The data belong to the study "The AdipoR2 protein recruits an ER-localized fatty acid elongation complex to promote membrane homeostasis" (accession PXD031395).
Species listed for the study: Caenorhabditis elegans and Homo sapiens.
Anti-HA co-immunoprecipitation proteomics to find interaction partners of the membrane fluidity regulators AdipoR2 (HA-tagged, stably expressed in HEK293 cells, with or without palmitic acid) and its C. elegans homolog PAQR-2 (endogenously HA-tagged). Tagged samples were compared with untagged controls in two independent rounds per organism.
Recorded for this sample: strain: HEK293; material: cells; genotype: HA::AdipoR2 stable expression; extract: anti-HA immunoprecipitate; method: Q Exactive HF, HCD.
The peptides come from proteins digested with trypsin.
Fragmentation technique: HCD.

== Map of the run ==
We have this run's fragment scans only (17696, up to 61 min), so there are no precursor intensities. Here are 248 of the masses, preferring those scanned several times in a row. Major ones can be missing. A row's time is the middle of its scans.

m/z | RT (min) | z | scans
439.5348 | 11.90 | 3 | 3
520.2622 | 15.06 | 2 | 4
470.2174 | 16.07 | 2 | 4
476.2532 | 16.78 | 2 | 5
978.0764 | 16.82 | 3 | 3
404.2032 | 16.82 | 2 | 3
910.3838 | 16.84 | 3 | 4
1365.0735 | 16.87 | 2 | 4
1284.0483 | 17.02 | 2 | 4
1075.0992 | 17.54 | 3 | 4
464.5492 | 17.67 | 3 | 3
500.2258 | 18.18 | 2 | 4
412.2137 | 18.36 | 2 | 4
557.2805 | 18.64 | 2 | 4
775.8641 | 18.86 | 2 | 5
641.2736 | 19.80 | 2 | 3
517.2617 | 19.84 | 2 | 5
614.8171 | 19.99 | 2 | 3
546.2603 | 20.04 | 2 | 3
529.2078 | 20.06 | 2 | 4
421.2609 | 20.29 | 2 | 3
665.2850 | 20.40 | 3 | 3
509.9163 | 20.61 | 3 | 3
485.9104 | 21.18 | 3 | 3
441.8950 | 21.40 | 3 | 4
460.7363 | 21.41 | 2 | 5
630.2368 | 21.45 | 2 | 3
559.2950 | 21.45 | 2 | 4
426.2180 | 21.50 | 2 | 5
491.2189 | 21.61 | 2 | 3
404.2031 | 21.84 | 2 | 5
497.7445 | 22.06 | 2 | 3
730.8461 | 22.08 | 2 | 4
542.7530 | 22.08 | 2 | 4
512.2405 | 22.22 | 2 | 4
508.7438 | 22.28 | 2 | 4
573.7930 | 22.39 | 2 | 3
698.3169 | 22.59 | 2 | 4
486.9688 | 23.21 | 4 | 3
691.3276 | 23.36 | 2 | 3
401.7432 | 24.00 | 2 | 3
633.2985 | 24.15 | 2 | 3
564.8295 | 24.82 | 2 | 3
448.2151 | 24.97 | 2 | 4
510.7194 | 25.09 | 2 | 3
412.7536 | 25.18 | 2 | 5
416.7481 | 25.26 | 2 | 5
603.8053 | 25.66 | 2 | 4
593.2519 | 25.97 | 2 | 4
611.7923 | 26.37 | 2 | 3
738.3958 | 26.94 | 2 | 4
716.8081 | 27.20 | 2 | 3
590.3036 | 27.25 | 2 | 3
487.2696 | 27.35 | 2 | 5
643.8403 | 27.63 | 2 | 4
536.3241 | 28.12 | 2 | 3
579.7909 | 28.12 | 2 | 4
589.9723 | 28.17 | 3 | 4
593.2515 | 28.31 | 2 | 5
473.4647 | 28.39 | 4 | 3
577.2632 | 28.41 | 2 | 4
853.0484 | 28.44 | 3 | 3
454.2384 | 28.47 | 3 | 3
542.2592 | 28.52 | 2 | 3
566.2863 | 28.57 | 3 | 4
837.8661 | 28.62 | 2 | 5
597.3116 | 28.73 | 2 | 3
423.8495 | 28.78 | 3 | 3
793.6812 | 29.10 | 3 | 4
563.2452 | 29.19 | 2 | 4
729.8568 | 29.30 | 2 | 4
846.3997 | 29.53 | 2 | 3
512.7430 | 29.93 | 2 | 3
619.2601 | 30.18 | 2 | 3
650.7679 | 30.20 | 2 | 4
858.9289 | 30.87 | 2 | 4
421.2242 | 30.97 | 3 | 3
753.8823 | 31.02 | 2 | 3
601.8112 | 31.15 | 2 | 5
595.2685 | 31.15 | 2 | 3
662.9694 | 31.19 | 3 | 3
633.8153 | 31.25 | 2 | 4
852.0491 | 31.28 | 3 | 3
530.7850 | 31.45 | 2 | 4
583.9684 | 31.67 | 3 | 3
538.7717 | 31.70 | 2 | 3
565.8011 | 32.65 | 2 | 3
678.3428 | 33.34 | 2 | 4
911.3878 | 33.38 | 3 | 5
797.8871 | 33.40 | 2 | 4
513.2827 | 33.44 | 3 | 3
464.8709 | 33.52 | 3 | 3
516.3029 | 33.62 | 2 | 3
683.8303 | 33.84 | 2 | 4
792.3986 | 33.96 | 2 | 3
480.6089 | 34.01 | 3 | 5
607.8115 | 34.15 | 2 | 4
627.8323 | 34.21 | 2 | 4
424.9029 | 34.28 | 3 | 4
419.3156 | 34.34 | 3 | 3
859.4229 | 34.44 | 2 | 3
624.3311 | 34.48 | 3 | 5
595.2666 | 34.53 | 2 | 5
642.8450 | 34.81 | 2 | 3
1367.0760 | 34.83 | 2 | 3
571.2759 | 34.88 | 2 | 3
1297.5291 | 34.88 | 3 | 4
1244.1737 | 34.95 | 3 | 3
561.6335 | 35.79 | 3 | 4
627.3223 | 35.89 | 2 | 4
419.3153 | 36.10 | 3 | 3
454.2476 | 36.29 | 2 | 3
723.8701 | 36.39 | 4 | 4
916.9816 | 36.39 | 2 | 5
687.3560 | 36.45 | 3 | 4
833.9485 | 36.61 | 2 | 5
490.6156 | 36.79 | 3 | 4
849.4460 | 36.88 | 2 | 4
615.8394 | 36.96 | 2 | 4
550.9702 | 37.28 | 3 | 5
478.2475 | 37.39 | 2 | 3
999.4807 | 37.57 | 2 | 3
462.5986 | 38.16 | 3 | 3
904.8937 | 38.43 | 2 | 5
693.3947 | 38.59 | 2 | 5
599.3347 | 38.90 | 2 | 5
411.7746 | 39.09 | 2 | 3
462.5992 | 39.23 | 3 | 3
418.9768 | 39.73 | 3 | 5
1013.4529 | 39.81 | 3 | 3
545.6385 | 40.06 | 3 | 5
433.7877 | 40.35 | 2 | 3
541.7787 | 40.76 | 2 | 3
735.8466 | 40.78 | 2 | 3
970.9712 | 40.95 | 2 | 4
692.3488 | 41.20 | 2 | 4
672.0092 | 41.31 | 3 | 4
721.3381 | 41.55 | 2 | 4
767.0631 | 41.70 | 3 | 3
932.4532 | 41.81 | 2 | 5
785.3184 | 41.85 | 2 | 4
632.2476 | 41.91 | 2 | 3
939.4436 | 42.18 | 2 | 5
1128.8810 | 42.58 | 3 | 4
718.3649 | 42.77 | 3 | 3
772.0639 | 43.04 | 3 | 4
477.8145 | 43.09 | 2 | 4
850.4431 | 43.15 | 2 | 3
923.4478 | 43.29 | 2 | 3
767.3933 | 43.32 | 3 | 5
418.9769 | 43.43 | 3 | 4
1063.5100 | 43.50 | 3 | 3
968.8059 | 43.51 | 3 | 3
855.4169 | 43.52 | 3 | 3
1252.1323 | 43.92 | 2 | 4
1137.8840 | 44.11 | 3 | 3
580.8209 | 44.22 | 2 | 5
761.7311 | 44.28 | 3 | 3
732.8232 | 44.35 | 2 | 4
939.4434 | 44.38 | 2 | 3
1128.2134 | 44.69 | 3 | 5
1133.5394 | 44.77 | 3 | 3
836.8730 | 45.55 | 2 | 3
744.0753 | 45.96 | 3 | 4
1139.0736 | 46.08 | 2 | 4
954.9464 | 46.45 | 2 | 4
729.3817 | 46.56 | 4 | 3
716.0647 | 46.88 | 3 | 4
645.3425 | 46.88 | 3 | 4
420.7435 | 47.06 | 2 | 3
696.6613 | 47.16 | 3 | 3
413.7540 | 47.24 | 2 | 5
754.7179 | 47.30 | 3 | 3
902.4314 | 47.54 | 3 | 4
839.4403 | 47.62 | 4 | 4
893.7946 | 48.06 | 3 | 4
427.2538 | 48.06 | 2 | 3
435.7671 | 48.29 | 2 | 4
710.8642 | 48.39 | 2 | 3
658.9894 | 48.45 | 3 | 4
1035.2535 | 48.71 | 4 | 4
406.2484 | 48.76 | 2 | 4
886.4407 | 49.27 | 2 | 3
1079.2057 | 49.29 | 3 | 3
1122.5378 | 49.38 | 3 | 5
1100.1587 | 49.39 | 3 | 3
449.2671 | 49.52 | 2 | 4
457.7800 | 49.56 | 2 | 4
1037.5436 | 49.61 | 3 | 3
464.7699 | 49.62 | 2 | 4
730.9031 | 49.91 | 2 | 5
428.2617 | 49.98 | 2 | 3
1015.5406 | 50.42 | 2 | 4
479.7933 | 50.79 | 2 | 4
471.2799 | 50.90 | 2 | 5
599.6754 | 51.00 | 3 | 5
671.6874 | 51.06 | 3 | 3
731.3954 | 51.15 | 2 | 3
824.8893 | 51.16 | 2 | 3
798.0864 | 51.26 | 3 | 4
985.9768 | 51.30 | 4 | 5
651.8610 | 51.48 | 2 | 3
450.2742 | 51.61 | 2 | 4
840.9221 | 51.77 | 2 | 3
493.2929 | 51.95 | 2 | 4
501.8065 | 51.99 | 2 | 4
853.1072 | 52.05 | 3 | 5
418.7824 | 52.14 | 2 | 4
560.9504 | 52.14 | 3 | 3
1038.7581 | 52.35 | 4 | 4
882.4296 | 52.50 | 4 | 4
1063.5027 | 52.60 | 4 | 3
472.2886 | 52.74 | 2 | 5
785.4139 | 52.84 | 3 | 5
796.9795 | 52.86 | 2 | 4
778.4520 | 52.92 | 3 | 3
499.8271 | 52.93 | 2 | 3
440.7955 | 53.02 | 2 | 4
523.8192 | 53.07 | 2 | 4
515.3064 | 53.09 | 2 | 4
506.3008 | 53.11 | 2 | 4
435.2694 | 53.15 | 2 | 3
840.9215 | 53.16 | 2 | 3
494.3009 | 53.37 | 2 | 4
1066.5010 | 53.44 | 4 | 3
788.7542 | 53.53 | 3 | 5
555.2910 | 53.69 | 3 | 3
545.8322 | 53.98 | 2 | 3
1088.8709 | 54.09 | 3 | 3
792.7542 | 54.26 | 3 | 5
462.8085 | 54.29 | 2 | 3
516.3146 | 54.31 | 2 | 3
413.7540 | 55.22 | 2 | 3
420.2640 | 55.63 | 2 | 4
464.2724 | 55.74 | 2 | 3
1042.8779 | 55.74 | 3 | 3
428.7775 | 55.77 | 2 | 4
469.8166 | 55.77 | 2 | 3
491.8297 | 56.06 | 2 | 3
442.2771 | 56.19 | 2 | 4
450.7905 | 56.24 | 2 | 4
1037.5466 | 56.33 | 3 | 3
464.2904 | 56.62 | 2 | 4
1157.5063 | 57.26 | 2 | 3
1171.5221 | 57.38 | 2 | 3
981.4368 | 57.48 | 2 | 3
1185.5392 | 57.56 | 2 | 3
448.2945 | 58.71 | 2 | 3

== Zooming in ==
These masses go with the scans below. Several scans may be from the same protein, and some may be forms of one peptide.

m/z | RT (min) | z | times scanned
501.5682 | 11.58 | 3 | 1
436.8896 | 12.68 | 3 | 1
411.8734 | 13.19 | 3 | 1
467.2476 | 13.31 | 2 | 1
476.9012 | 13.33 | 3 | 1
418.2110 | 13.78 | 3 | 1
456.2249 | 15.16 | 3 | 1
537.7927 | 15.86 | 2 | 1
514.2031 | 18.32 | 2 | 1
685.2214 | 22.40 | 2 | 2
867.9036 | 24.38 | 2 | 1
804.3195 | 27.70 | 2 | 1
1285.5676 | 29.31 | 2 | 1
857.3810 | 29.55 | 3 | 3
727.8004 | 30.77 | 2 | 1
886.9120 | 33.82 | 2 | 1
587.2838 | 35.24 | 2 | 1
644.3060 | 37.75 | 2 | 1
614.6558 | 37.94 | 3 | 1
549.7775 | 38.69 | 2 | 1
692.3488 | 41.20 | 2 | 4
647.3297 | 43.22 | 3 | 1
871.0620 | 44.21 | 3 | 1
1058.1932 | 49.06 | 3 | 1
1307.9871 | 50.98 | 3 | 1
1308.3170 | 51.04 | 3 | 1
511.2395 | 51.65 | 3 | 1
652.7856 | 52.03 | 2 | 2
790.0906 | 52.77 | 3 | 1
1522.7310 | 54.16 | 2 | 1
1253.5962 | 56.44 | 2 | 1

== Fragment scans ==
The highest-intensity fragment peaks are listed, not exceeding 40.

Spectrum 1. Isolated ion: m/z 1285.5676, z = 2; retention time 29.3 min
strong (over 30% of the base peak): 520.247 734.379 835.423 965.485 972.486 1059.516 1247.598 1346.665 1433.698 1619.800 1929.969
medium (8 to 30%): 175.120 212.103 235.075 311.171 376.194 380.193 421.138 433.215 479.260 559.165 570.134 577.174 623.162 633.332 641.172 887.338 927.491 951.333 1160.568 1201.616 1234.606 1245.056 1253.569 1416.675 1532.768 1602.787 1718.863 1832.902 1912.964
Ranking:
1) M(ox)SGEC(mmts)APNVSVSVSTSHTTISGGGSR	0.99
Protein: Keratin, type II cytoskeletal 1 (KRT1, P04264) (or a close relative), a common contaminant
Peaks accounted for:
| m/z | ion |
|---|---|
| 175.120 | y1 |
| 212.103 | internal-PN |
| 235.075 | b2 |
| 311.171 | internal-PNV |
| 376.194 | y4 |
| 421.138 | b4 |
| 433.215 | y5 |
| 520.247 | y6 |
| 570.134 | b5 |
| 577.174 | b6-CH4SO |
| 623.162 | b6-H2O |
| 633.332 | y7 |
| 641.172 | b6 |
| 734.379 | y8 |
| 835.423 | y9 |
| 887.338 | b9-CH4SO |
| 951.333 | b9 |
| 965.485 | y20^2 |
| 972.486 | y10 |
| 1059.516 | y11 |
| 1160.568 | y12 |
| 1247.598 | y13 |
| 1253.569 | parent-CH4SO^2 |
| 1346.665 | y14 |
| 1416.675 | y15-NH3 |
| 1433.698 | y15 |
| 1532.768 | y16 |
| 1619.800 | y17 |
| 1718.863 | y18 |
| 1832.902 | y19 |
| 1929.969 | y20 |

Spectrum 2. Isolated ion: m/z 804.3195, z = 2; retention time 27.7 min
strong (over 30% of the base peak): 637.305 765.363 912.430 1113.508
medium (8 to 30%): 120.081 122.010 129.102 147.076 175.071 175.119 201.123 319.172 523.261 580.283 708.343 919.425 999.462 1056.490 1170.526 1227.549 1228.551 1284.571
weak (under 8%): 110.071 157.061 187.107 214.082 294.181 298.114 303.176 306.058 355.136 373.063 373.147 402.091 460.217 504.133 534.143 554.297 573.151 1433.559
Ranking:
1) SSC(mmts)GGGGGSFGAGGGFGSR	0.99
Protein: Keratin, type II cytoskeletal 1 (KRT1, P04264) (or a close relative), a common contaminant
Peaks accounted for:
| m/z | ion |
|---|---|
| 120.081 | immonium F |
| 147.076 | a2 |
| 157.061 | b2-H2O |
| 175.071 | b2 |
| 175.119 | y1 |
| 306.058 | b3-H2O |
| 319.172 | y3 |
| 523.261 | y5 |
| 534.143 | b7-H2O |
| 580.283 | y6 |
| 637.305 | y7 |
| 708.343 | y8 |
| 765.363 | y9 |
| 912.430 | y10 |
| 999.462 | y11 |
| 1056.490 | y12 |
| 1113.508 | y13 |
| 1170.526 | y14 |
| 1227.549 | y15 |
| 1228.551 | y15 isotope |
| 1284.571 | y16 |
| 1433.559 | y17 |

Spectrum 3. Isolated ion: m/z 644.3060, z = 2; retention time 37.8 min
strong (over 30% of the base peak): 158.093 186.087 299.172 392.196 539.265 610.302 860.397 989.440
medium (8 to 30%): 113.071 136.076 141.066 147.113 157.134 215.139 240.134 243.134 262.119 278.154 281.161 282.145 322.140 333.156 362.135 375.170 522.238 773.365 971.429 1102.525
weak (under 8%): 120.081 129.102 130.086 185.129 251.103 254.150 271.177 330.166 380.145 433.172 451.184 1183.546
Ranking:
1) NALESYAFNMK	0.99
Protein: Heat shock 70 kDa protein 1A (HSPA1A, P0DMV8) (or a close relative)
Peaks accounted for:
| m/z | ion |
|---|---|
| 120.081 | immonium F |
| 129.102 | y1-H2O |
| 130.086 | y1-NH3 |
| 136.076 | immonium Y |
| 147.113 | y1 |
| 157.134 | internal-AL-CO |
| 158.093 | a2 |
| 185.129 | internal-AL |
| 186.087 | b2 |
| 215.139 | internal-LE-CO |
| 243.134 | internal-LE |
| 251.103 | internal-SY |
| 262.119 | internal-FN |
| 271.177 | a3 |
| 278.154 | y2 |
| 281.161 | b3-H2O |
| 282.145 | b3-NH3 |
| 299.172 | b3 |
| 322.140 | internal-SYA |
| 330.166 | internal-LES |
| 333.156 | internal-AFN |
| 362.135 | internal-ESY-H2O |
| 375.170 | y3-NH3 |
| 380.145 | internal-ESY |
| 392.196 | y3 |
| 451.184 | internal-ESYA |
| 522.238 | y4-NH3 |
| 539.265 | y4 |
| 610.302 | y5 |
| 773.365 | y6 |
| 860.397 | y7 |
| 971.429 | y8-H2O |
| 989.440 | y8 |
| 1102.525 | y9 |

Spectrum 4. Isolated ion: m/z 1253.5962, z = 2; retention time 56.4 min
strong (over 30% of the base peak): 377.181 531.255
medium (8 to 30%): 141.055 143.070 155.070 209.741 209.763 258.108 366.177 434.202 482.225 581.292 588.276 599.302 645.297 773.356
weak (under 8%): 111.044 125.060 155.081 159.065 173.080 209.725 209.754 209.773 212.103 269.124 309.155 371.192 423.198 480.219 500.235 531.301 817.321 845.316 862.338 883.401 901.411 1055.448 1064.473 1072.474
Ranking:
1) ELEQVC(mmts)NPIISGLYQGAGGPGPGGF	0.99
Protein: Heat shock 70 kDa protein 1A (HSPA1A, P0DMV8)
Peaks accounted for:
| m/z | ion |
|---|---|
| 155.081 | internal-GP |
| 212.103 | internal-NP |
| 258.108 | internal-EQ |
| 269.124 | internal-GGPG |
| 309.155 | internal-GPGP |
| 366.177 | internal-PGPGG |
| 371.192 | internal-LEQ |
| 377.181 | y4 |
| 434.202 | y5 |
| 482.225 | b4-H2O |
| 500.235 | b4 |
| 531.255 | y6 |
| 581.292 | b5-H2O |
| 588.276 | y7 |
| 599.302 | b5 |
| 645.297 | y8 |
| 773.356 | y10 |
| 845.316 | b7-NH3 |
| 862.338 | b7 |
| 901.411 | y11 |
| 1055.448 | b9-NH3 |
| 1064.473 | y12 |
| 1072.474 | b9 |

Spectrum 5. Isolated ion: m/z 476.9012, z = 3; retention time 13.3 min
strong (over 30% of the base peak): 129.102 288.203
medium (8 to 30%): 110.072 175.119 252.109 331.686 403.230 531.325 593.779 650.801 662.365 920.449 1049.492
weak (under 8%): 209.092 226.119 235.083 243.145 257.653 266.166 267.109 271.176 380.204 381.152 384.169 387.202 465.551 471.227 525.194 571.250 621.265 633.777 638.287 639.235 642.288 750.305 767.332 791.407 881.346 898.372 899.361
Ranking:
1) KNHEEEMKDLR	0.99
Protein: Keratin, type I cytoskeletal 10 (KRT10, P13645) (or a close relative), a common contaminant
Peaks accounted for:
| m/z | ion |
|---|---|
| 110.072 | immonium H |
| 175.119 | y1 |
| 226.119 | b2-NH3 |
| 243.145 | b2 |
| 252.109 | internal-NH |
| 257.653 | y4-NH3^2 |
| 266.166 | y4^2 |
| 267.109 | internal-HE |
| 271.176 | y2-NH3 |
| 288.203 | y2 |
| 331.686 | y5^2 |
| 380.204 | b3 |
| 381.152 | internal-NHE |
| 384.169 | b6^2 |
| 387.202 | y6-H2O^2 |
| 403.230 | y3 |
| 471.227 | parent-NH3^3 |
| 525.194 | internal-HEEE |
| 531.325 | y4 |
| 571.250 | b9^2 |
| 593.779 | y9^2 |
| 621.265 | b5-NH3 |
| 638.287 | b5 |
| 642.288 | y10-NH3^2 |
| 650.801 | y10^2 |
| 662.365 | y5 |
| 750.305 | b6-NH3 |
| 767.332 | b6 |
| 791.407 | y6 |
| 881.346 | b7-NH3 |
| 898.372 | b7 |
| 920.449 | y7 |
| 1049.492 | y8 |

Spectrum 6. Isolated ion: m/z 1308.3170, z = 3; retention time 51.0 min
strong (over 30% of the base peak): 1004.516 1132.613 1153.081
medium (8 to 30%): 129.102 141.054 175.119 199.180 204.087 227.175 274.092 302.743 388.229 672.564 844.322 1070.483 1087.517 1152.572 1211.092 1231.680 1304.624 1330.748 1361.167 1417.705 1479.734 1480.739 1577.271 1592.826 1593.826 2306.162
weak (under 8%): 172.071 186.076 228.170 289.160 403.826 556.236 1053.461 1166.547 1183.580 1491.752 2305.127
Ranking:
1) ILQGNENGNFIISTDPNTN(deam)EGVLC(mmts)VVKPLNYEVNR selected as M+2	0.45
2) ILQGNENGNFIISTDPN(deam)TNEGVLC(mmts)VVKPLNYEVNR selected as M+2	0.40
Protein: Desmocollin-1 (DSC1, Q08554), a common contaminant
Peaks accounted for under the best match:
| m/z | ion |
|---|---|
| 172.071 | internal-GN |
| 175.119 | y1 |
| 199.180 | a2 |
| 227.175 | b2 |
| 228.170 | internal-VK |
| 289.160 | y2 |
| 388.229 | y3 |
| 1004.516 | y8 |
| 1070.483 | b10-NH3 |
| 1087.517 | b10 |
| 1132.613 | y9 |
| 1183.580 | b11-NH3 |
| 1231.680 | y10 |
| 1304.624 | y23^2 |
| 1330.748 | y11 |
| 1361.167 | y24^2 |
| 1417.705 | y25^2 |
| 1479.734 | y12 |
| 1480.739 | y12 isotope |
| 1592.826 | y13 |
| 1593.826 | y13 isotope |
| 2305.127 | y20 |

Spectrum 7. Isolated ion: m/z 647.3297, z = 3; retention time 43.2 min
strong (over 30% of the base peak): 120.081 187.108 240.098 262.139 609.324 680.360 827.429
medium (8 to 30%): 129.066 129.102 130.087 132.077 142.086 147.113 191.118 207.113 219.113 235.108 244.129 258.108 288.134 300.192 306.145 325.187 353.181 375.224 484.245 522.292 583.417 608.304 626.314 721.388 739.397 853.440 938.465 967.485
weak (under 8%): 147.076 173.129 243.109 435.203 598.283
Ranking:
1) EQIK(cm)SLNNQFASFIDK	0.75
Protein: Keratin, type II cytoskeletal 1 (KRT1, P04264) (or a close relative), a common contaminant, if the peptide is right
Peaks accounted for:
| m/z | ion |
|---|---|
| 120.081 | immonium F |
| 129.102 | y1-H2O |
| 130.087 | y1-NH3 |
| 147.113 | y1 |
| 191.118 | internal-FA-CO |
| 207.113 | internal-SF-CO |
| 219.113 | internal-FA |
| 235.108 | internal-SF |
| 240.098 | b2-H2O |
| 243.109 | internal-NQ |
| 244.129 | y2-H2O |
| 258.108 | b2 |
| 262.139 | y2 |
| 288.134 | internal-FAS-H2O |
| 300.192 | internal-IK(cm) |
| 306.145 | internal-FAS |
| 353.181 | b3-H2O |
| 375.224 | y3 |
| 484.245 | b8-H2O^2 |
| 522.292 | y4 |
| 609.324 | y5 |
| 626.314 | b5-H2O |
| 680.360 | y6 |
| 739.397 | b6-H2O |
| 827.429 | y7 |
| 853.440 | b7-H2O |
| 938.465 | y8-NH3 |
| 967.485 | b8-H2O |

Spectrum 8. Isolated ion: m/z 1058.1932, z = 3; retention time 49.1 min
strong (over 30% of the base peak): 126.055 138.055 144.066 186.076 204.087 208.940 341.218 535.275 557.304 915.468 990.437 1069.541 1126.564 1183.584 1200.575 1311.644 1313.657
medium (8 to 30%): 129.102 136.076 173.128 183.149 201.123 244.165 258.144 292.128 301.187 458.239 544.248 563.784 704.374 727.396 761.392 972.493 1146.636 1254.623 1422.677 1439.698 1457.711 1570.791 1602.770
Ranking:
1) KELEQVC(mmts)NPIISGLYQGAGGPGPGGFGAQGPK	0.99
Protein: Heat shock 70 kDa protein 1A (HSPA1A, P0DMV8)
Peaks accounted for:
| m/z | ion |
|---|---|
| 129.102 | y1-H2O |
| 136.076 | immonium Y |
| 173.128 | internal-IS-CO |
| 201.123 | internal-IS |
| 244.165 | y2 |
| 258.144 | b2 |
| 292.128 | internal-YQ |
| 301.187 | y3 |
| 458.239 | y10^2 |
| 535.275 | y12^2 |
| 544.248 | b9^2 |
| 557.304 | y6 |
| 563.784 | y13^2 |
| 704.374 | y7 |
| 727.396 | b6 |
| 761.392 | y8 |
| 915.468 | y10 |
| 972.493 | y11 |
| 990.437 | b8 |
| 1069.541 | y12 |
| 1126.564 | y13 |
| 1183.584 | y14 |
| 1200.575 | b10 |
| 1254.623 | y15 |
| 1311.644 | y16 |
| 1313.657 | b11 |
| 1422.677 | y17-NH3 |
| 1439.698 | y17 |
| 1457.711 | b13 |
| 1570.791 | b14 |
| 1602.770 | y18 |

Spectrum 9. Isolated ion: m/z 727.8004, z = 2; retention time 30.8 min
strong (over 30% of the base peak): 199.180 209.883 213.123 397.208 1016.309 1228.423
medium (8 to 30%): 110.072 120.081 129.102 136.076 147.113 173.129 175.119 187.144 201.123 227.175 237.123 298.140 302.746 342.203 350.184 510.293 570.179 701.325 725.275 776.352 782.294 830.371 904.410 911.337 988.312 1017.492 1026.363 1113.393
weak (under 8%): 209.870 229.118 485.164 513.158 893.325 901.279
Ranking:
1) IIDSDEGPEC(mmts)HPP	0.99
Protein: Desmocollin-1 (DSC1, Q08554), a common contaminant
Peaks accounted for:
| m/z | ion |
|---|---|
| 110.072 | immonium H |
| 199.180 | a2 |
| 201.123 | internal-ID-CO |
| 213.123 | y2 |
| 227.175 | b2 |
| 229.118 | internal-ID |
| 342.203 | b3 |
| 350.184 | y3 |
| 513.158 | internal-PEC(mmts)H |
| 725.275 | y6 |
| 782.294 | y7 |
| 893.325 | y8-H2O |
| 911.337 | y8 |
| 1026.363 | y9 |
| 1113.393 | y10 |
| 1228.423 | y11 |

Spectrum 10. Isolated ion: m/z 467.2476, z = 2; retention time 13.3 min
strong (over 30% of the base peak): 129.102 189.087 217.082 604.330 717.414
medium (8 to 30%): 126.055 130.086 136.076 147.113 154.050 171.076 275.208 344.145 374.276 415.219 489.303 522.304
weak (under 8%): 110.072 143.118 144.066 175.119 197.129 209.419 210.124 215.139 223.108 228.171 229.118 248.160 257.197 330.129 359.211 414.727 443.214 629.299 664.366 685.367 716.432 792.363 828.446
Ranking:
1) SEIDN(deam)VKK	0.99
Protein: Keratin, type II cytoskeletal 1 (KRT1, P04264) (or a close relative), a common contaminant
Peaks accounted for:
| m/z | ion |
|---|---|
| 129.102 | y1-H2O |
| 130.086 | y1-NH3 |
| 147.113 | y1 |
| 189.087 | a2 |
| 217.082 | b2 |
| 228.171 | internal-VK |
| 229.118 | internal-ID |
| 257.197 | y2-H2O |
| 275.208 | y2 |
| 330.129 | internal-DN(deam)V |
| 344.145 | internal-IDN(deam) |
| 359.211 | y6^2 |
| 374.276 | y3 |
| 414.727 | y7-H2O^2 |
| 415.219 | y7-NH3^2 |
| 443.214 | internal-IDN(deam)V |
| 489.303 | y4 |
| 604.330 | y5 |
| 717.414 | y6 |
| 828.446 | y7-H2O |

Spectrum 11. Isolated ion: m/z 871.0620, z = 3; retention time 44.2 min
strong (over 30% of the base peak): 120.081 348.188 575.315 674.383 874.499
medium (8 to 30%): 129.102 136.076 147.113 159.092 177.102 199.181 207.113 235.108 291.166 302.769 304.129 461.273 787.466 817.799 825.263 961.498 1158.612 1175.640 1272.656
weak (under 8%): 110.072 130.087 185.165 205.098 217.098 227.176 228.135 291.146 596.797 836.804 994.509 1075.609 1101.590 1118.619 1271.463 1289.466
Ranking:
1) FSSC(mmts)GGGGGSFGAGGGFGSR(cit)SLVNLGGSK	0.40
Protein: Keratin, type II cytoskeletal 1 (KRT1, P04264) (or a close relative), a common contaminant, if the peptide is right
Peaks accounted for:
| m/z | ion |
|---|---|
| 120.081 | immonium F |
| 129.102 | y1-H2O |
| 130.087 | y1-NH3 |
| 147.113 | y1 |
| 177.102 | internal-FG-CO |
| 205.098 | internal-FG |
| 207.113 | a2 |
| 217.098 | b2-H2O |
| 228.135 | internal-NL |
| 235.108 | b2 |
| 291.166 | y3 |
| 304.129 | b3-H2O |
| 348.188 | y4 |
| 461.273 | y5 |
| 575.315 | y6 |
| 674.383 | y7 |
| 787.466 | y8 |
| 825.263 | b10-H2O |
| 874.499 | y9 |
| 1101.590 | y11-NH3 |
| 1118.619 | y11 |
| 1158.612 | y12-NH3 |
| 1175.640 | y12 |
| 1271.463 | b16-H2O |
| 1289.466 | b16 |

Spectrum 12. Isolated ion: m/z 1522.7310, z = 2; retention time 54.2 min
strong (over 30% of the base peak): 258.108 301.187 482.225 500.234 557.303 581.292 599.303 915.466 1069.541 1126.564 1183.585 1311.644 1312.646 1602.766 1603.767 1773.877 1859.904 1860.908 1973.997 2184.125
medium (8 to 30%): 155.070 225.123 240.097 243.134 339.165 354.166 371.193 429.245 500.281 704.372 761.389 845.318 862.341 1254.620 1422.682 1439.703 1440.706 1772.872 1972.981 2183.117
Compared with scan 8, the neutral mass is about 128.11 Da lighter. The peaks in common include that scan's y10, y12, y13, y14, y15, y16, y17 and y18. Shifted by that mass: scan 8's b8 to 862.341 (b7 here).
Ranking:
1) ELEQVC(mmts)NPIISGLYQGAGGPGPGGFGAQGPK	0.99
Protein: Heat shock 70 kDa protein 1A (HSPA1A, P0DMV8)
Peaks accounted for:
| m/z | ion |
|---|---|
| 225.123 | b2-H2O |
| 240.097 | internal-EQ-H2O |
| 243.134 | b2 |
| 258.108 | internal-EQ |
| 301.187 | y3 |
| 354.166 | b3-H2O |
| 371.193 | internal-LEQ |
| 429.245 | y4 |
| 482.225 | b4-H2O |
| 500.234 | b4 |
| 500.281 | y5 |
| 557.303 | y6 |
| 581.292 | b5-H2O |
| 599.303 | b5 |
| 704.372 | y7 |
| 761.389 | y8 |
| 845.318 | b7-NH3 |
| 862.341 | b7 |
| 915.466 | y10 |
| 1069.541 | y12 |
| 1126.564 | y13 |
| 1183.585 | y14 |
| 1254.620 | y15 |
| 1311.644 | y16 |
| 1312.646 | y16 isotope |
| 1422.682 | y17-NH3 |
| 1439.703 | y17 |
| 1440.706 | y17 isotope |
| 1602.766 | y18 |
| 1603.767 | y18 isotope |
| 1772.872 | y20 |
| 1773.877 | y20 isotope |
| 1859.904 | y21 |
| 1860.908 | y21 isotope |
| 1972.981 | y22 |
| 1973.997 | y22 isotope |
| 2183.117 | y24 |
| 2184.125 | y24 isotope |

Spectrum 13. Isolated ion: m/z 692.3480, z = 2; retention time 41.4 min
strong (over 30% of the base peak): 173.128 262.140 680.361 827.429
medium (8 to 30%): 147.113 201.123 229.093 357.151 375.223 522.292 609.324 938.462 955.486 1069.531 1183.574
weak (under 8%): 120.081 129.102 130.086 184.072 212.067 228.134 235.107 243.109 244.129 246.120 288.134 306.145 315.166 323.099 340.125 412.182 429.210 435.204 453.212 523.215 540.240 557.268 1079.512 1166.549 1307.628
Ranking:
1) SLNNQFASFIDK	0.99
Protein: Keratin, type II cytoskeletal 1 (KRT1, P04264) (or a close relative), a common contaminant
Peaks accounted for:
| m/z | ion |
|---|---|
| 120.081 | immonium F |
| 129.102 | y1-H2O |
| 130.086 | y1-NH3 |
| 147.113 | y1 |
| 173.128 | a2 |
| 201.123 | b2 |
| 228.134 | internal-LN |
| 229.093 | internal-NN |
| 235.107 | internal-SF |
| 243.109 | internal-NQ |
| 244.129 | y2-H2O |
| 262.140 | y2 |
| 288.134 | internal-FAS-H2O |
| 306.145 | internal-FAS |
| 315.166 | b3 |
| 357.151 | internal-NNQ |
| 375.223 | y3 |
| 412.182 | b4-NH3 |
| 429.210 | b4 |
| 453.212 | internal-FASF |
| 522.292 | y4 |
| 540.240 | b5-NH3 |
| 557.268 | b5 |
| 609.324 | y5 |
| 680.361 | y6 |
| 827.429 | y7 |
| 938.462 | y8-NH3 |
| 955.486 | y8 |
| 1069.531 | y9 |
| 1166.549 | y10-NH3 |
| 1183.574 | y10 |

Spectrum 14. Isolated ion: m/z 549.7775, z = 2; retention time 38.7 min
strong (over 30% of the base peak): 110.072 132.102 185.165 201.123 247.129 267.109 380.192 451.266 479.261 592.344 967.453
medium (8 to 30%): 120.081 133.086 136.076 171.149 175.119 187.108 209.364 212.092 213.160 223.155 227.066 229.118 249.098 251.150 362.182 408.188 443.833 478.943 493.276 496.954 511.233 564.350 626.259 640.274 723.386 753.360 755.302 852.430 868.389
Ranking:
1) VIEHIMEDL	0.99
Protein: Protein S100-A9 (S100A9, P06702)
Peaks accounted for:
| m/z | ion |
|---|---|
| 110.072 | immonium H |
| 132.102 | y1 |
| 185.165 | a2 |
| 213.160 | b2 |
| 223.155 | internal-HI-CO |
| 229.118 | y2-H2O |
| 247.129 | y2 |
| 249.098 | internal-EH-H2O |
| 251.150 | internal-HI |
| 267.109 | internal-EH |
| 362.182 | internal-IEH-H2O |
| 380.192 | internal-IEH |
| 451.266 | a4 |
| 479.261 | b4 |
| 493.276 | internal-IEHI |
| 511.233 | internal-EHIM |
| 564.350 | a5 |
| 592.344 | b5 |
| 723.386 | b6 |
| 852.430 | b7 |
| 868.389 | y7-H2O |
| 967.453 | b8 |

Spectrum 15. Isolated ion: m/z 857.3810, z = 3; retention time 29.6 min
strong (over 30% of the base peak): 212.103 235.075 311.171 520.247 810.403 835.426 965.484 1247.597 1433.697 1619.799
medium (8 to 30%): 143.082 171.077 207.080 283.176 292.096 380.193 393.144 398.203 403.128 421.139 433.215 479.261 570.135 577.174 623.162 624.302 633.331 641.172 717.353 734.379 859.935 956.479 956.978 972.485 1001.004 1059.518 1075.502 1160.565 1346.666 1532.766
The same neutral mass as scan 1, in a different charge state and at about the same time. The peaks in common include scan 1's y11, y12, y13, y14, y15, y16, y17 and y20^2.
Ranking:
1) M(ox)SGEC(mmts)APNVSVSVSTSHTTISGGGSR	0.99
Protein: Keratin, type II cytoskeletal 1 (KRT1, P04264) (or a close relative), a common contaminant
Peaks accounted for:
| m/z | ion |
|---|---|
| 171.077 | b2-CH4SO |
| 207.080 | a2 |
| 212.103 | internal-PN |
| 235.075 | b2 |
| 292.096 | b3 |
| 311.171 | internal-PNV |
| 393.144 | a4 |
| 398.203 | internal-PNVS |
| 403.128 | b4-H2O |
| 421.139 | b4 |
| 433.215 | y5 |
| 520.247 | y6 |
| 570.135 | b5 |
| 577.174 | b6-CH4SO |
| 623.162 | b6-H2O |
| 624.302 | y13^2 |
| 633.331 | y7 |
| 641.172 | b6 |
| 717.353 | y15^2 |
| 734.379 | y8 |
| 810.403 | y17^2 |
| 835.426 | y9 |
| 859.935 | y18^2 |
| 956.479 | y20-H2O^2 |
| 956.978 | y20-NH3^2 |
| 965.484 | y20^2 |
| 972.485 | y10 |
| 1001.004 | y21^2 |
| 1059.518 | y11 |
| 1075.502 | y22^2 |
| 1160.565 | y12 |
| 1247.597 | y13 |
| 1346.666 | y14 |
| 1433.697 | y15 |
| 1532.766 | y16 |
| 1619.799 | y17 |

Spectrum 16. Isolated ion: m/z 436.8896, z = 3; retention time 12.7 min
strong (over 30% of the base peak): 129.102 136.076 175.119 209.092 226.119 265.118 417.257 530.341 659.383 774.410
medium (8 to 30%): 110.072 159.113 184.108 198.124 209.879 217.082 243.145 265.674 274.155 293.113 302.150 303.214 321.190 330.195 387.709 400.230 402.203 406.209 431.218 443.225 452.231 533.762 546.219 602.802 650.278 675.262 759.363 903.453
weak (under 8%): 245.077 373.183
Ranking:
1) NKYEDEINKR	0.99
Protein: Keratin, type II cytoskeletal 1 (KRT1, P04264) (or a close relative), a common contaminant
Peaks accounted for:
| m/z | ion |
|---|---|
| 136.076 | immonium Y |
| 175.119 | y1 |
| 217.082 | internal-ED-CO |
| 226.119 | b2-NH3 |
| 243.145 | b2 |
| 245.077 | internal-ED |
| 265.118 | internal-YE-CO |
| 265.674 | y4^2 |
| 293.113 | internal-YE |
| 303.214 | y2 |
| 321.190 | y5-H2O^2 |
| 330.195 | y5^2 |
| 387.709 | y6^2 |
| 400.230 | y3-NH3 |
| 406.209 | b3 |
| 417.257 | y3 |
| 431.218 | parent-NH3^3 |
| 443.225 | y7-H2O^2 |
| 452.231 | y7^2 |
| 530.341 | y4 |
| 533.762 | y8^2 |
| 650.278 | b5 |
| 659.383 | y5 |
| 774.410 | y6 |
| 903.453 | y7 |

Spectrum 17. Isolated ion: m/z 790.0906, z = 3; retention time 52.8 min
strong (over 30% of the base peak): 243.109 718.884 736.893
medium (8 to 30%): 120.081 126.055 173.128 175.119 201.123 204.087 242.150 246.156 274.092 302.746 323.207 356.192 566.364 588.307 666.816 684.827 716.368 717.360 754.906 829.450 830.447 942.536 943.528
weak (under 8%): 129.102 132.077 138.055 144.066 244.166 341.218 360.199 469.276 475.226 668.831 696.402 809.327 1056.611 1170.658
Ranking:
1) NQILNLTTDNANILLQIDNAR selected as M+1	0.70
2) NQILNLTTDNAN(deam)ILLQIDNAR	0.10
3) NQILNLTTDN(deam)ANILLQIDNAR	0.05
Protein: Keratin, type I cytoskeletal 10 (KRT10, P13645) (or a close relative), a common contaminant
Peaks accounted for under the best match:
| m/z | ion |
|---|---|
| 175.119 | y1 |
| 243.109 | b2 |
| 246.156 | y2 |
| 341.218 | internal-ILN |
| 356.192 | b3 |
| 360.199 | y3 |
| 469.276 | b4 |
| 475.226 | y4 |
| 588.307 | y5 |
| 696.402 | b6 |
| 716.368 | y6 |
| 829.450 | y7 |
| 830.447 | y7 isotope |
| 942.536 | y8 |

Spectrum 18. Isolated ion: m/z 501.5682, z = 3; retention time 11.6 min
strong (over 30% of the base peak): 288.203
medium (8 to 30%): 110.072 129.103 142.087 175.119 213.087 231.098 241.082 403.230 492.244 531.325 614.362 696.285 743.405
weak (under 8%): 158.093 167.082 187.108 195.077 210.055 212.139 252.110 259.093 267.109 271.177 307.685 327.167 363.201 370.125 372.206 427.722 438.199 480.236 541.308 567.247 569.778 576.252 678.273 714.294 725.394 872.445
Relative to scan 5, this peptide measures about 74.00 Da heavier. Shared peaks include scan 5's y1, y2, y3 and y4.
Ranking:
1) K(cm)NHEEEM(ox)KDLR	0.60
Protein: Keratin, type I cytoskeletal 10 (KRT10, P13645) (or a close relative), a common contaminant, if the peptide is right
Peaks accounted for:
| m/z | ion |
|---|---|
| 110.072 | immonium H |
| 158.093 | y1-NH3 |
| 175.119 | y1 |
| 231.098 | internal-EE-CO |
| 241.082 | internal-EE-H2O |
| 252.110 | internal-NH |
| 259.093 | internal-EE |
| 267.109 | internal-HE |
| 271.177 | y2-NH3 |
| 288.203 | y2 |
| 403.230 | y3 |
| 480.236 | parent-CH4SO^3 |
| 531.325 | y4 |
| 567.247 | b4 |
| 614.362 | y5-CH4SO |
| 743.405 | y6-CH4SO |
| 872.445 | y7-CH4SO |

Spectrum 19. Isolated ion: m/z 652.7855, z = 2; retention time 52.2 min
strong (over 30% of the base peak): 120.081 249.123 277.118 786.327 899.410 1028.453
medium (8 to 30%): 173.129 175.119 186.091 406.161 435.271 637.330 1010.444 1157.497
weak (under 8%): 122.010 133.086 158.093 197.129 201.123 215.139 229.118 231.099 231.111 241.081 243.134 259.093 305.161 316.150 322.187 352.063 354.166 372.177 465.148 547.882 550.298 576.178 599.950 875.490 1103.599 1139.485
Ranking:
1) FEELC(mmts)SDLFR	0.99
Protein: Heat shock 70 kDa protein 1A (HSPA1A, P0DMV8) (or a close relative)
Peaks accounted for:
| m/z | ion |
|---|---|
| 120.081 | immonium F |
| 158.093 | y1-NH3 |
| 175.119 | y1 |
| 201.123 | internal-DL-CO |
| 215.139 | internal-EL-CO |
| 229.118 | internal-DL |
| 231.099 | internal-EE-CO |
| 241.081 | internal-EE-H2O |
| 243.134 | internal-EL |
| 249.123 | a2 |
| 259.093 | internal-EE |
| 277.118 | b2 |
| 305.161 | y2-NH3 |
| 316.150 | internal-SDL |
| 322.187 | y2 |
| 352.063 | internal-C(mmts)SD |
| 354.166 | internal-EEL-H2O |
| 372.177 | internal-EEL |
| 406.161 | b3 |
| 435.271 | y3 |
| 465.148 | internal-LC(mmts)SD |
| 550.298 | y4 |
| 637.330 | y5 |
| 786.327 | y6 |
| 899.410 | y7 |
| 1010.444 | y8-H2O |
| 1028.453 | y8 |
| 1139.485 | y9-H2O |
| 1157.497 | y9 |

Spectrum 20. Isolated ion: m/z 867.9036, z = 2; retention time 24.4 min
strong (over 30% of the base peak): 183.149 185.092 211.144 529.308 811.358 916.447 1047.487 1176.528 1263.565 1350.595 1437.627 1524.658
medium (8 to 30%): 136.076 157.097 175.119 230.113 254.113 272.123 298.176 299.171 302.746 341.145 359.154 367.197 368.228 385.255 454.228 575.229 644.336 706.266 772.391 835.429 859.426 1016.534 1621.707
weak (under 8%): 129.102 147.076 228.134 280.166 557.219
Ranking:
1) LPSSSSEMGSQDGSPLR	0.99
Protein: Glutathione hydrolase 7 (GGT7, Q9UJ14)
Peaks accounted for:
| m/z | ion |
|---|---|
| 157.097 | internal-PS-CO |
| 175.119 | y1 |
| 183.149 | a2 |
| 185.092 | internal-PS |
| 211.144 | b2 |
| 254.113 | internal-PSS-H2O |
| 272.123 | internal-PSS |
| 280.166 | b3-H2O |
| 298.176 | b3 |
| 359.154 | internal-PSSS |
| 367.197 | b4-H2O |
| 368.228 | y3-NH3 |
| 385.255 | y3 |
| 454.228 | b5-H2O |
| 529.308 | y5 |
| 575.229 | internal-PSSSSE |
| 644.336 | y6 |
| 772.391 | y7 |
| 811.358 | y16^2 |
| 859.426 | y8 |
| 916.447 | y9 |
| 1047.487 | y10 |
| 1176.528 | y11 |
| 1263.565 | y12 |
| 1350.595 | y13 |
| 1437.627 | y14 |
| 1524.658 | y15 |
| 1621.707 | y16 |

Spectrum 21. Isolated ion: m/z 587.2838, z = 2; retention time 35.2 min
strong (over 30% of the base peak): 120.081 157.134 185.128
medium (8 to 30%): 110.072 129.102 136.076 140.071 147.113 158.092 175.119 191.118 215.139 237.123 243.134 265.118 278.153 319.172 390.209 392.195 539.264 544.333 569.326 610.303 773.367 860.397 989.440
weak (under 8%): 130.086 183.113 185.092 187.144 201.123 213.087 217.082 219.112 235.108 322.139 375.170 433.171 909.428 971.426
Relative to scan 3, this peptide measures about 114.04 Da lighter. Recurring here: scan 3's y1, y2, y3, y4, y5, y6, y7 and y8. Moved by the same mass: that scan's b3 to 185.128 (b2 here).
Ranking:
1) ALESYAFNMK	0.99
Protein: Heat shock 70 kDa protein 1A (HSPA1A, P0DMV8) (or a close relative)
Peaks accounted for:
| m/z | ion |
|---|---|
| 120.081 | immonium F |
| 129.102 | y1-H2O |
| 130.086 | y1-NH3 |
| 136.076 | immonium Y |
| 147.113 | y1 |
| 157.134 | a2 |
| 185.128 | b2 |
| 191.118 | internal-AF-CO |
| 215.139 | internal-LE-CO |
| 217.082 | internal-ES |
| 219.112 | internal-AF |
| 235.108 | internal-YA |
| 243.134 | internal-LE |
| 278.153 | y2 |
| 322.139 | internal-SYA |
| 375.170 | y3-NH3 |
| 392.195 | y3 |
| 539.264 | y4 |
| 610.303 | y5 |
| 773.367 | y6 |
| 860.397 | y7 |
| 971.426 | y8-H2O |
| 989.440 | y8 |

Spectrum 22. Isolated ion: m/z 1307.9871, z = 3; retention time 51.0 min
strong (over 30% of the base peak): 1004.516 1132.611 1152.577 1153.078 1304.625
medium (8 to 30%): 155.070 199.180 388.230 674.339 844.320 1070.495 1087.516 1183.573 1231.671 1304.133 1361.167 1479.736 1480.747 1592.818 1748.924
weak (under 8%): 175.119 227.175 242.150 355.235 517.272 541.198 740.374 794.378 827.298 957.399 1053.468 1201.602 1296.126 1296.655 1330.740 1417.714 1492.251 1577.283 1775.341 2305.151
Ranking:
1) ILQGNENGNFIISTDPNTN(deam)EGVLC(mmts)VVKPLNYEVNR selected as M+1	0.35
2) ILQGNENGNFIISTDPN(deam)TNEGVLC(mmts)VVKPLNYEVNR selected as M+1	0.30
3) ILQGNENGNFIISTDPNTNEGVLC(mmts)VVKPLNYEVNR selected as M+2	0.20
The extra dalton could be deamidation or an isotope peak.
Protein: Desmocollin-1 (DSC1, Q08554), a common contaminant
Peaks accounted for under the best match:
| m/z | ion |
|---|---|
| 175.119 | y1 |
| 199.180 | a2 |
| 227.175 | b2 |
| 242.150 | internal-LQ |
| 355.235 | b3 |
| 388.230 | y3 |
| 517.272 | y4 |
| 740.374 | y12^2 |
| 794.378 | y6 |
| 1004.516 | y8 |
| 1070.495 | b10-NH3 |
| 1087.516 | b10 |
| 1132.611 | y9 |
| 1153.078 | y20^2 |
| 1183.573 | b11-NH3 |
| 1231.671 | y10 |
| 1296.655 | b12-NH3 |
| 1304.625 | y23^2 |
| 1330.740 | y11 |
| 1361.167 | y24^2 |
| 1417.714 | y25^2 |
| 1479.736 | y12 |
| 1480.747 | y12 isotope |
| 1592.818 | y13 |
| 1748.924 | y15 |
| 1775.341 | y32-NH3^2 |
| 2305.151 | y20 |

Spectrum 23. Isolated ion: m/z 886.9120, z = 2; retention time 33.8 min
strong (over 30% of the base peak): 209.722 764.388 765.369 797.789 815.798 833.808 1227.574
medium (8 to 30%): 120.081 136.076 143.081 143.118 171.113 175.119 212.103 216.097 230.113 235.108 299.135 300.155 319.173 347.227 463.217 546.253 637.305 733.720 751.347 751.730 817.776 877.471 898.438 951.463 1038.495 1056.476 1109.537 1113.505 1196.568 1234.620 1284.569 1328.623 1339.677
Ranking:
1) AASSQTPTMC(mmts)TTTVTVK	0.90
Protein: Desmocollin-1 (DSC1, Q08554), a common contaminant
Peaks accounted for:
| m/z | ion |
|---|---|
| 143.081 | b2 |
| 212.103 | b3-H2O |
| 230.113 | b3 |
| 299.135 | b4-H2O |
| 300.155 | internal-TPT |
| 347.227 | y3 |
| 546.253 | b6 |
| 898.438 | y8 |
| 1113.505 | y10-NH3 |
| 1227.574 | y11 |
| 1328.623 | y12 |

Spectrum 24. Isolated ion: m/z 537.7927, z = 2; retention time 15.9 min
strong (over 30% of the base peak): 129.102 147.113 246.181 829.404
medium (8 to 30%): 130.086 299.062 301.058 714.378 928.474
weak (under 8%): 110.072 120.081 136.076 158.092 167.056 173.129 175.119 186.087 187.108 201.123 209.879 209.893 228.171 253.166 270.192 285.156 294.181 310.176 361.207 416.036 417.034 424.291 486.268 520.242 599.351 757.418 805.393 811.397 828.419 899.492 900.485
Ranking:
1) LRSEIDN(deam)VK	0.99
Protein: Keratin, type II cytoskeletal 1 (KRT1, P04264) (or a close relative), a common contaminant
Peaks accounted for:
| m/z | ion |
|---|---|
| 129.102 | y1-H2O |
| 130.086 | y1-NH3 |
| 147.113 | y1 |
| 228.171 | y2-H2O |
| 246.181 | y2 |
| 253.166 | b2-NH3 |
| 270.192 | b2 |
| 361.207 | y3 |
| 486.268 | b4 |
| 599.351 | b5 |
| 714.378 | b6 |
| 805.393 | y7 |
| 811.397 | b7-H2O |
| 829.404 | b7 |
| 928.474 | b8 |

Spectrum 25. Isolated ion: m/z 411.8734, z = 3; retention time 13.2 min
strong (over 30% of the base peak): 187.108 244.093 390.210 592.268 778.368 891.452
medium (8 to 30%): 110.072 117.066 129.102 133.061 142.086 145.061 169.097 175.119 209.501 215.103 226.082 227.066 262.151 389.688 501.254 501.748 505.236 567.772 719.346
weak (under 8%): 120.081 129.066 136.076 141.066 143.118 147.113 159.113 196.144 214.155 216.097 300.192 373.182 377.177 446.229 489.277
Ranking:
1) VDQLK(cm)SDQSR	0.75
Protein: Keratin, type II cytoskeletal 1 (KRT1, P04264) (or a close relative), a common contaminant, if the peptide is right
Peaks accounted for:
| m/z | ion |
|---|---|
| 175.119 | y1 |
| 187.108 | a2 |
| 215.103 | b2 |
| 216.097 | internal-QS |
| 244.093 | internal-DQ |
| 262.151 | y2 |
| 300.192 | internal-LK(cm) |
| 373.182 | y3-NH3 |
| 389.688 | y6^2 |
| 390.210 | y3 |
| 446.229 | y7^2 |
| 501.254 | y8-H2O^2 |
| 501.748 | y8-NH3^2 |
| 505.236 | y4 |
| 567.772 | y9^2 |
| 592.268 | y5 |
| 778.368 | y6 |
| 891.452 | y7 |

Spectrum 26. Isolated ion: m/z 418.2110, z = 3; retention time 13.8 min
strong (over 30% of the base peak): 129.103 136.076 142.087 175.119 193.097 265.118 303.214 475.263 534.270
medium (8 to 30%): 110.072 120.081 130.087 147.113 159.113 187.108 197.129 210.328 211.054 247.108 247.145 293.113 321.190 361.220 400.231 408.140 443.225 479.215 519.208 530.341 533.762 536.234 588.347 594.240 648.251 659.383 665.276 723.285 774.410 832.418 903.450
Relative to scan 16, the neutral mass is about 56.04 Da lighter. The peaks in common include that scan's y1, y2, y4, y5, y6, y7 and y8^2. Shifted by that mass: scan 16's b5 to 594.240 (b4 here).
Ranking:
1) K(cm)YEDEINKR	0.75
Protein: Keratin, type II cytoskeletal 1 (KRT1, P04264) (or a close relative), a common contaminant, if the peptide is right
Peaks accounted for:
| m/z | ion |
|---|---|
| 136.076 | immonium Y |
| 159.113 | a1 |
| 175.119 | y1 |
| 265.118 | internal-YE-CO |
| 293.113 | internal-YE |
| 303.214 | y2 |
| 321.190 | y5-H2O^2 |
| 400.231 | y3-NH3 |
| 408.140 | internal-YED |
| 443.225 | y7-H2O^2 |
| 479.215 | b3 |
| 530.341 | y4 |
| 533.762 | y8^2 |
| 594.240 | b4 |
| 659.383 | y5 |
| 723.285 | b5 |
| 774.410 | y6 |
| 903.450 | y7 |

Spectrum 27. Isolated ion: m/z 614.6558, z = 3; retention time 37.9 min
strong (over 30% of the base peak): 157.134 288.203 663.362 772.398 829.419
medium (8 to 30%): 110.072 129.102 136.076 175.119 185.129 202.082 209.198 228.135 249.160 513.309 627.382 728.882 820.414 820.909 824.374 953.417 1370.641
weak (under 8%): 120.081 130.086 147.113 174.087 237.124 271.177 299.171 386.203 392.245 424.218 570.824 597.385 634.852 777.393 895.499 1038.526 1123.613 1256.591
Ranking:
1) ALNSMGQDLERPLELR	0.99
Protein: Desmoglein-1 (DSG1, Q02413), a common contaminant
Peaks accounted for:
| m/z | ion |
|---|---|
| 157.134 | a2 |
| 174.087 | internal-NS-CO |
| 175.119 | y1 |
| 185.129 | b2 |
| 202.082 | internal-NS |
| 228.135 | internal-LN |
| 271.177 | a3 |
| 288.203 | y2 |
| 299.171 | b3 |
| 386.203 | b4 |
| 392.245 | y6^2 |
| 513.309 | y8^2 |
| 570.824 | y9^2 |
| 627.382 | y5 |
| 634.852 | y10^2 |
| 663.362 | y11^2 |
| 728.882 | y12^2 |
| 772.398 | y13^2 |
| 820.414 | y14-H2O^2 |
| 820.909 | y14-NH3^2 |
| 829.419 | y14^2 |
| 895.499 | y7-NH3 |
| 1123.613 | y9-NH3 |

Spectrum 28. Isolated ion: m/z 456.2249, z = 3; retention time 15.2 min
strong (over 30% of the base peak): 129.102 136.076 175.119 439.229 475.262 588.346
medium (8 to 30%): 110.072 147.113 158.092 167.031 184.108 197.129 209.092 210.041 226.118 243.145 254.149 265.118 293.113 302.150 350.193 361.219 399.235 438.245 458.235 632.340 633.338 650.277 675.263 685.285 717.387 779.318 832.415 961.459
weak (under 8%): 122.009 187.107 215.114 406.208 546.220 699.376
Relative to scan 16, this peptide measures about 58.01 Da heavier. Recurring here: that scan's b2, b3, b5 and y1. Shifted by that mass: that scan's y2 to 361.219, y3 to 475.262, y4 to 588.346, y5 to 717.387, y6 to 832.415.
Ranking:
1) NKYEDEINK(cm)R	0.75
Protein: Keratin, type II cytoskeletal 1 (KRT1, P04264) (or a close relative), a common contaminant, if the peptide is right
Peaks accounted for:
| m/z | ion |
|---|---|
| 136.076 | immonium Y |
| 158.092 | y1-NH3 |
| 175.119 | y1 |
| 226.118 | b2-NH3 |
| 243.145 | b2 |
| 265.118 | internal-YE-CO |
| 293.113 | internal-YE |
| 350.193 | y5-H2O^2 |
| 361.219 | y2 |
| 406.208 | b3 |
| 458.235 | y3-NH3 |
| 475.262 | y3 |
| 588.346 | y4 |
| 650.277 | b5 |
| 699.376 | y5-H2O |
| 717.387 | y5 |
| 779.318 | b6 |
| 832.415 | y6 |
| 961.459 | y7 |

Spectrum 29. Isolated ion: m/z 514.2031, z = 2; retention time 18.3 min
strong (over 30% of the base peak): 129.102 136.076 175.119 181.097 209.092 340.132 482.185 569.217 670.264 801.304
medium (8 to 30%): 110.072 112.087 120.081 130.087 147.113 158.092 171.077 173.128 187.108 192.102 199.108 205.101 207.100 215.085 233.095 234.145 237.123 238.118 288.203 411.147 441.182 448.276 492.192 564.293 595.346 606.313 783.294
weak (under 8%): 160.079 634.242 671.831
Ranking:
1) EPMTSASC(mmts)R	0.99
Protein: Secreted Ly-6/uPAR-related protein 1 (SLURP1, P55000)
Peaks accounted for:
| m/z | ion |
|---|---|
| 112.087 | immonium R-NH3 |
| 158.092 | y1-NH3 |
| 175.119 | y1 |
| 199.108 | a2 |
| 205.101 | internal-MT-CO |
| 209.092 | b2-H2O |
| 215.085 | internal-MT-H2O |
| 233.095 | internal-MT |
| 340.132 | b3-H2O |
| 411.147 | y3 |
| 441.182 | b4-H2O |
| 482.185 | y4 |
| 569.217 | y5 |
| 670.264 | y6 |
| 783.294 | y7-H2O |
| 801.304 | y7 |

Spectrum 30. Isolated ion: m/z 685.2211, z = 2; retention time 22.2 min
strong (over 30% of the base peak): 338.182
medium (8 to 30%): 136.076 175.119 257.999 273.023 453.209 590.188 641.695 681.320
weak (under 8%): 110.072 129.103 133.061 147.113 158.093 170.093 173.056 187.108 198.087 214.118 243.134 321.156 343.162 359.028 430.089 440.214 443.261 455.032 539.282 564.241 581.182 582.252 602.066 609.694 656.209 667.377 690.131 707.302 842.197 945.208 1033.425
Ranking:
1) NMQDM(ox)VEDYR with an iron(III) ion in place of three protons (+52.911 Da); the site is not settled	0.65
2) NM(ox)QDMVEDYR + an iron(III) ion in place of three protons (+52.911 Da) (site open)	0.20
These differ only in where the modification sits.
Protein: Keratin, type II cytoskeletal 1 (KRT1, P04264) (or a close relative), a common contaminant
Peaks accounted for under the best match:
| m/z | ion |
|---|---|
| 136.076 | immonium Y |
| 158.093 | y1-NH3 |
| 175.119 | y1 |
| 321.156 | y2-NH3 |
| 338.182 | y2 |
| 453.209 | y3 |
| 564.241 | y4-H2O |
| 582.252 | y4 |
| 681.320 | y5 |

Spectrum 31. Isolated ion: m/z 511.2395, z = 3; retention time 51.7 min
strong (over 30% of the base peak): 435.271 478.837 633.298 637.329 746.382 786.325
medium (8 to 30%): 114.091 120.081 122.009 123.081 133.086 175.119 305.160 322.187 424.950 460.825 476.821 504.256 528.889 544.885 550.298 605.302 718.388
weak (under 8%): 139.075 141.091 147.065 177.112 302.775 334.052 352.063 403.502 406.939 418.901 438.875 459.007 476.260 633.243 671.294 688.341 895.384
Against scan 19, this peptide measures about 227.14 Da heavier. Shared peaks include that scan's y1, y2, y3, y4, y5 and y6. Moved by the same mass: that scan's b2 to 504.256 (b4 here), b3 to 633.298 (b5 here).
Ranking:
1) ARFEELC(mmts)SDLFR	0.99
Protein: Heat shock 70 kDa protein 1A (HSPA1A, P0DMV8) (or a close relative)
Peaks accounted for:
| m/z | ion |
|---|---|
| 120.081 | immonium F |
| 175.119 | y1 |
| 305.160 | y2-NH3 |
| 322.187 | y2 |
| 334.052 | internal-C(mmts)SD-H2O |
| 352.063 | internal-C(mmts)SD |
| 435.271 | y3 |
| 476.260 | a4 |
| 504.256 | b4 |
| 550.298 | y4 |
| 605.302 | a5 |
| 633.298 | b5 |
| 637.329 | y5 |
| 718.388 | a6 |
| 746.382 | b6 |
| 786.325 | y6 |
| 895.384 | b7 |

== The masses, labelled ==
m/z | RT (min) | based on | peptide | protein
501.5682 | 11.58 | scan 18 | K(cm)NHEEEM(ox)KDLR (uncertain) | KRT10 (or a close relative), a contaminant, if the peptide is right
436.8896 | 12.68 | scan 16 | NKYEDEINKR | KRT1 (or a close relative), a contaminant
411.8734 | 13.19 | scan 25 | VDQLK(cm)SDQSR (uncertain) | KRT1 (or a close relative), a contaminant, if the peptide is right
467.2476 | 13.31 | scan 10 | SEIDN(deam)VKK | KRT1 (or a close relative), a contaminant
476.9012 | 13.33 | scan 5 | KNHEEEMKDLR | KRT10 (or a close relative), a contaminant
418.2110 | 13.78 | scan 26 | K(cm)YEDEINKR (uncertain) | KRT1 (or a close relative), a contaminant, if the peptide is right
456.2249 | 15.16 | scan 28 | NKYEDEINK(cm)R (uncertain) | KRT1 (or a close relative), a contaminant, if the peptide is right
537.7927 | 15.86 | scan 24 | LRSEIDN(deam)VK | KRT1 (or a close relative), a contaminant
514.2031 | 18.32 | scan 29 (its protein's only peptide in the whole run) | EPMTSASC(mmts)R | SLURP1 (rests on one peptide)
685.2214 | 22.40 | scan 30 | NMQDM(ox)VEDYR with an iron(III) ion in place of three protons (+52.911 Da) (unlocalised) (site uncertain) | KRT1 (or a close relative), a contaminant
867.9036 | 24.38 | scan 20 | LPSSSSEMGSQDGSPLR | GGT7
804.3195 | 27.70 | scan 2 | SSC(mmts)GGGGGSFGAGGGFGSR | KRT1 (or a close relative), a contaminant
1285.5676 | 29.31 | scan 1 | M(ox)SGEC(mmts)APNVSVSVSTSHTTISGGGSR | KRT1 (or a close relative), a contaminant
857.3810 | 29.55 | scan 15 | M(ox)SGEC(mmts)APNVSVSVSTSHTTISGGGSR | KRT1 (or a close relative), a contaminant
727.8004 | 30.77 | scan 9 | IIDSDEGPEC(mmts)HPP | DSC1, a contaminant
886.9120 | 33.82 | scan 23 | AASSQTPTMC(mmts)TTTVTVK | DSC1, a contaminant
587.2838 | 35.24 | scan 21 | ALESYAFNMK | HSPA1A (or a close relative)
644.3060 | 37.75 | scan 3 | NALESYAFNMK | HSPA1A (or a close relative)
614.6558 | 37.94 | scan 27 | ALNSMGQDLERPLELR | DSG1, a contaminant
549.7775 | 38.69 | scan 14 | VIEHIMEDL | S100A9
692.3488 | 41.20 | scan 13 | SLNNQFASFIDK | KRT1 (or a close relative), a contaminant
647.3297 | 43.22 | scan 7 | EQIK(cm)SLNNQFASFIDK (uncertain) | KRT1 (or a close relative), a contaminant, if the peptide is right
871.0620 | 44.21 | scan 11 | FSSC(mmts)GGGGGSFGAGGGFGSR(cit)SLVNLGGSK (only a guess) | KRT1 (or a close relative), a contaminant, if the peptide is right
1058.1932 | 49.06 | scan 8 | KELEQVC(mmts)NPIISGLYQGAGGPGPGGFGAQGPK | HSPA1A
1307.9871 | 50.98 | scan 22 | ILQGNENGNFIISTDPNTN(deam)EGVLC(mmts)VVKPLNYEVNR selected as M+1 (uncertain) | DSC1, a contaminant
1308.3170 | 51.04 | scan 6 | ILQGNENGNFIISTDPNTN(deam)EGVLC(mmts)VVKPLNYEVNR selected as M+2 (uncertain) | DSC1, a contaminant
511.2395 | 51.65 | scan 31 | ARFEELC(mmts)SDLFR | HSPA1A (or a close relative)
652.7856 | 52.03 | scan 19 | FEELC(mmts)SDLFR | HSPA1A (or a close relative)
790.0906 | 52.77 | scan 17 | NQILNLTTDNANILLQIDNAR selected as M+1 (modification uncertain) | KRT10 (or a close relative), a contaminant
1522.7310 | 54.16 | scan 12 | ELEQVC(mmts)NPIISGLYQGAGGPGPGGFGAQGPK | HSPA1A
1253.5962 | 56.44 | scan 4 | ELEQVC(mmts)NPIISGLYQGAGGPGPGGF | HSPA1A

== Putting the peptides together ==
- Scans 1, 2, 10, 13, 15, 16, 24 and 30: 7 peptides of Keratin, type II cytoskeletal 1 (KRT1, P04264), a common contaminant. These scans cover residues 47-65, 186-197, 258-277, 408-417 and 493-518 of its 644 residues. 1 of the peptides could also come from a close relative. Scans 7, 11, 25, 26 and 28 may belong here too.
- Scans 3, 4, 8, 12, 19, 21 and 31: 7 peptides of Heat shock 70 kDa protein 1A (HSPA1A, P0DMV8). These scans cover residues 300-311, 540-550 and 597-628 of its 641 residues. 4 of the peptides could also come from a close relative.
- Scans 5 and 17: 2 peptides of Keratin, type I cytoskeletal 10 (KRT10, P13645), a common contaminant. These scans cover residues 208-228 and 285-295 of its 584 residues. Scan 18 may belong here too.
- Scans 6, 9, 22 and 23: 3 peptides of Desmocollin-1 (DSC1, Q08554), a common contaminant. These scans cover residues 394-428 and 445-474 of its 894 residues.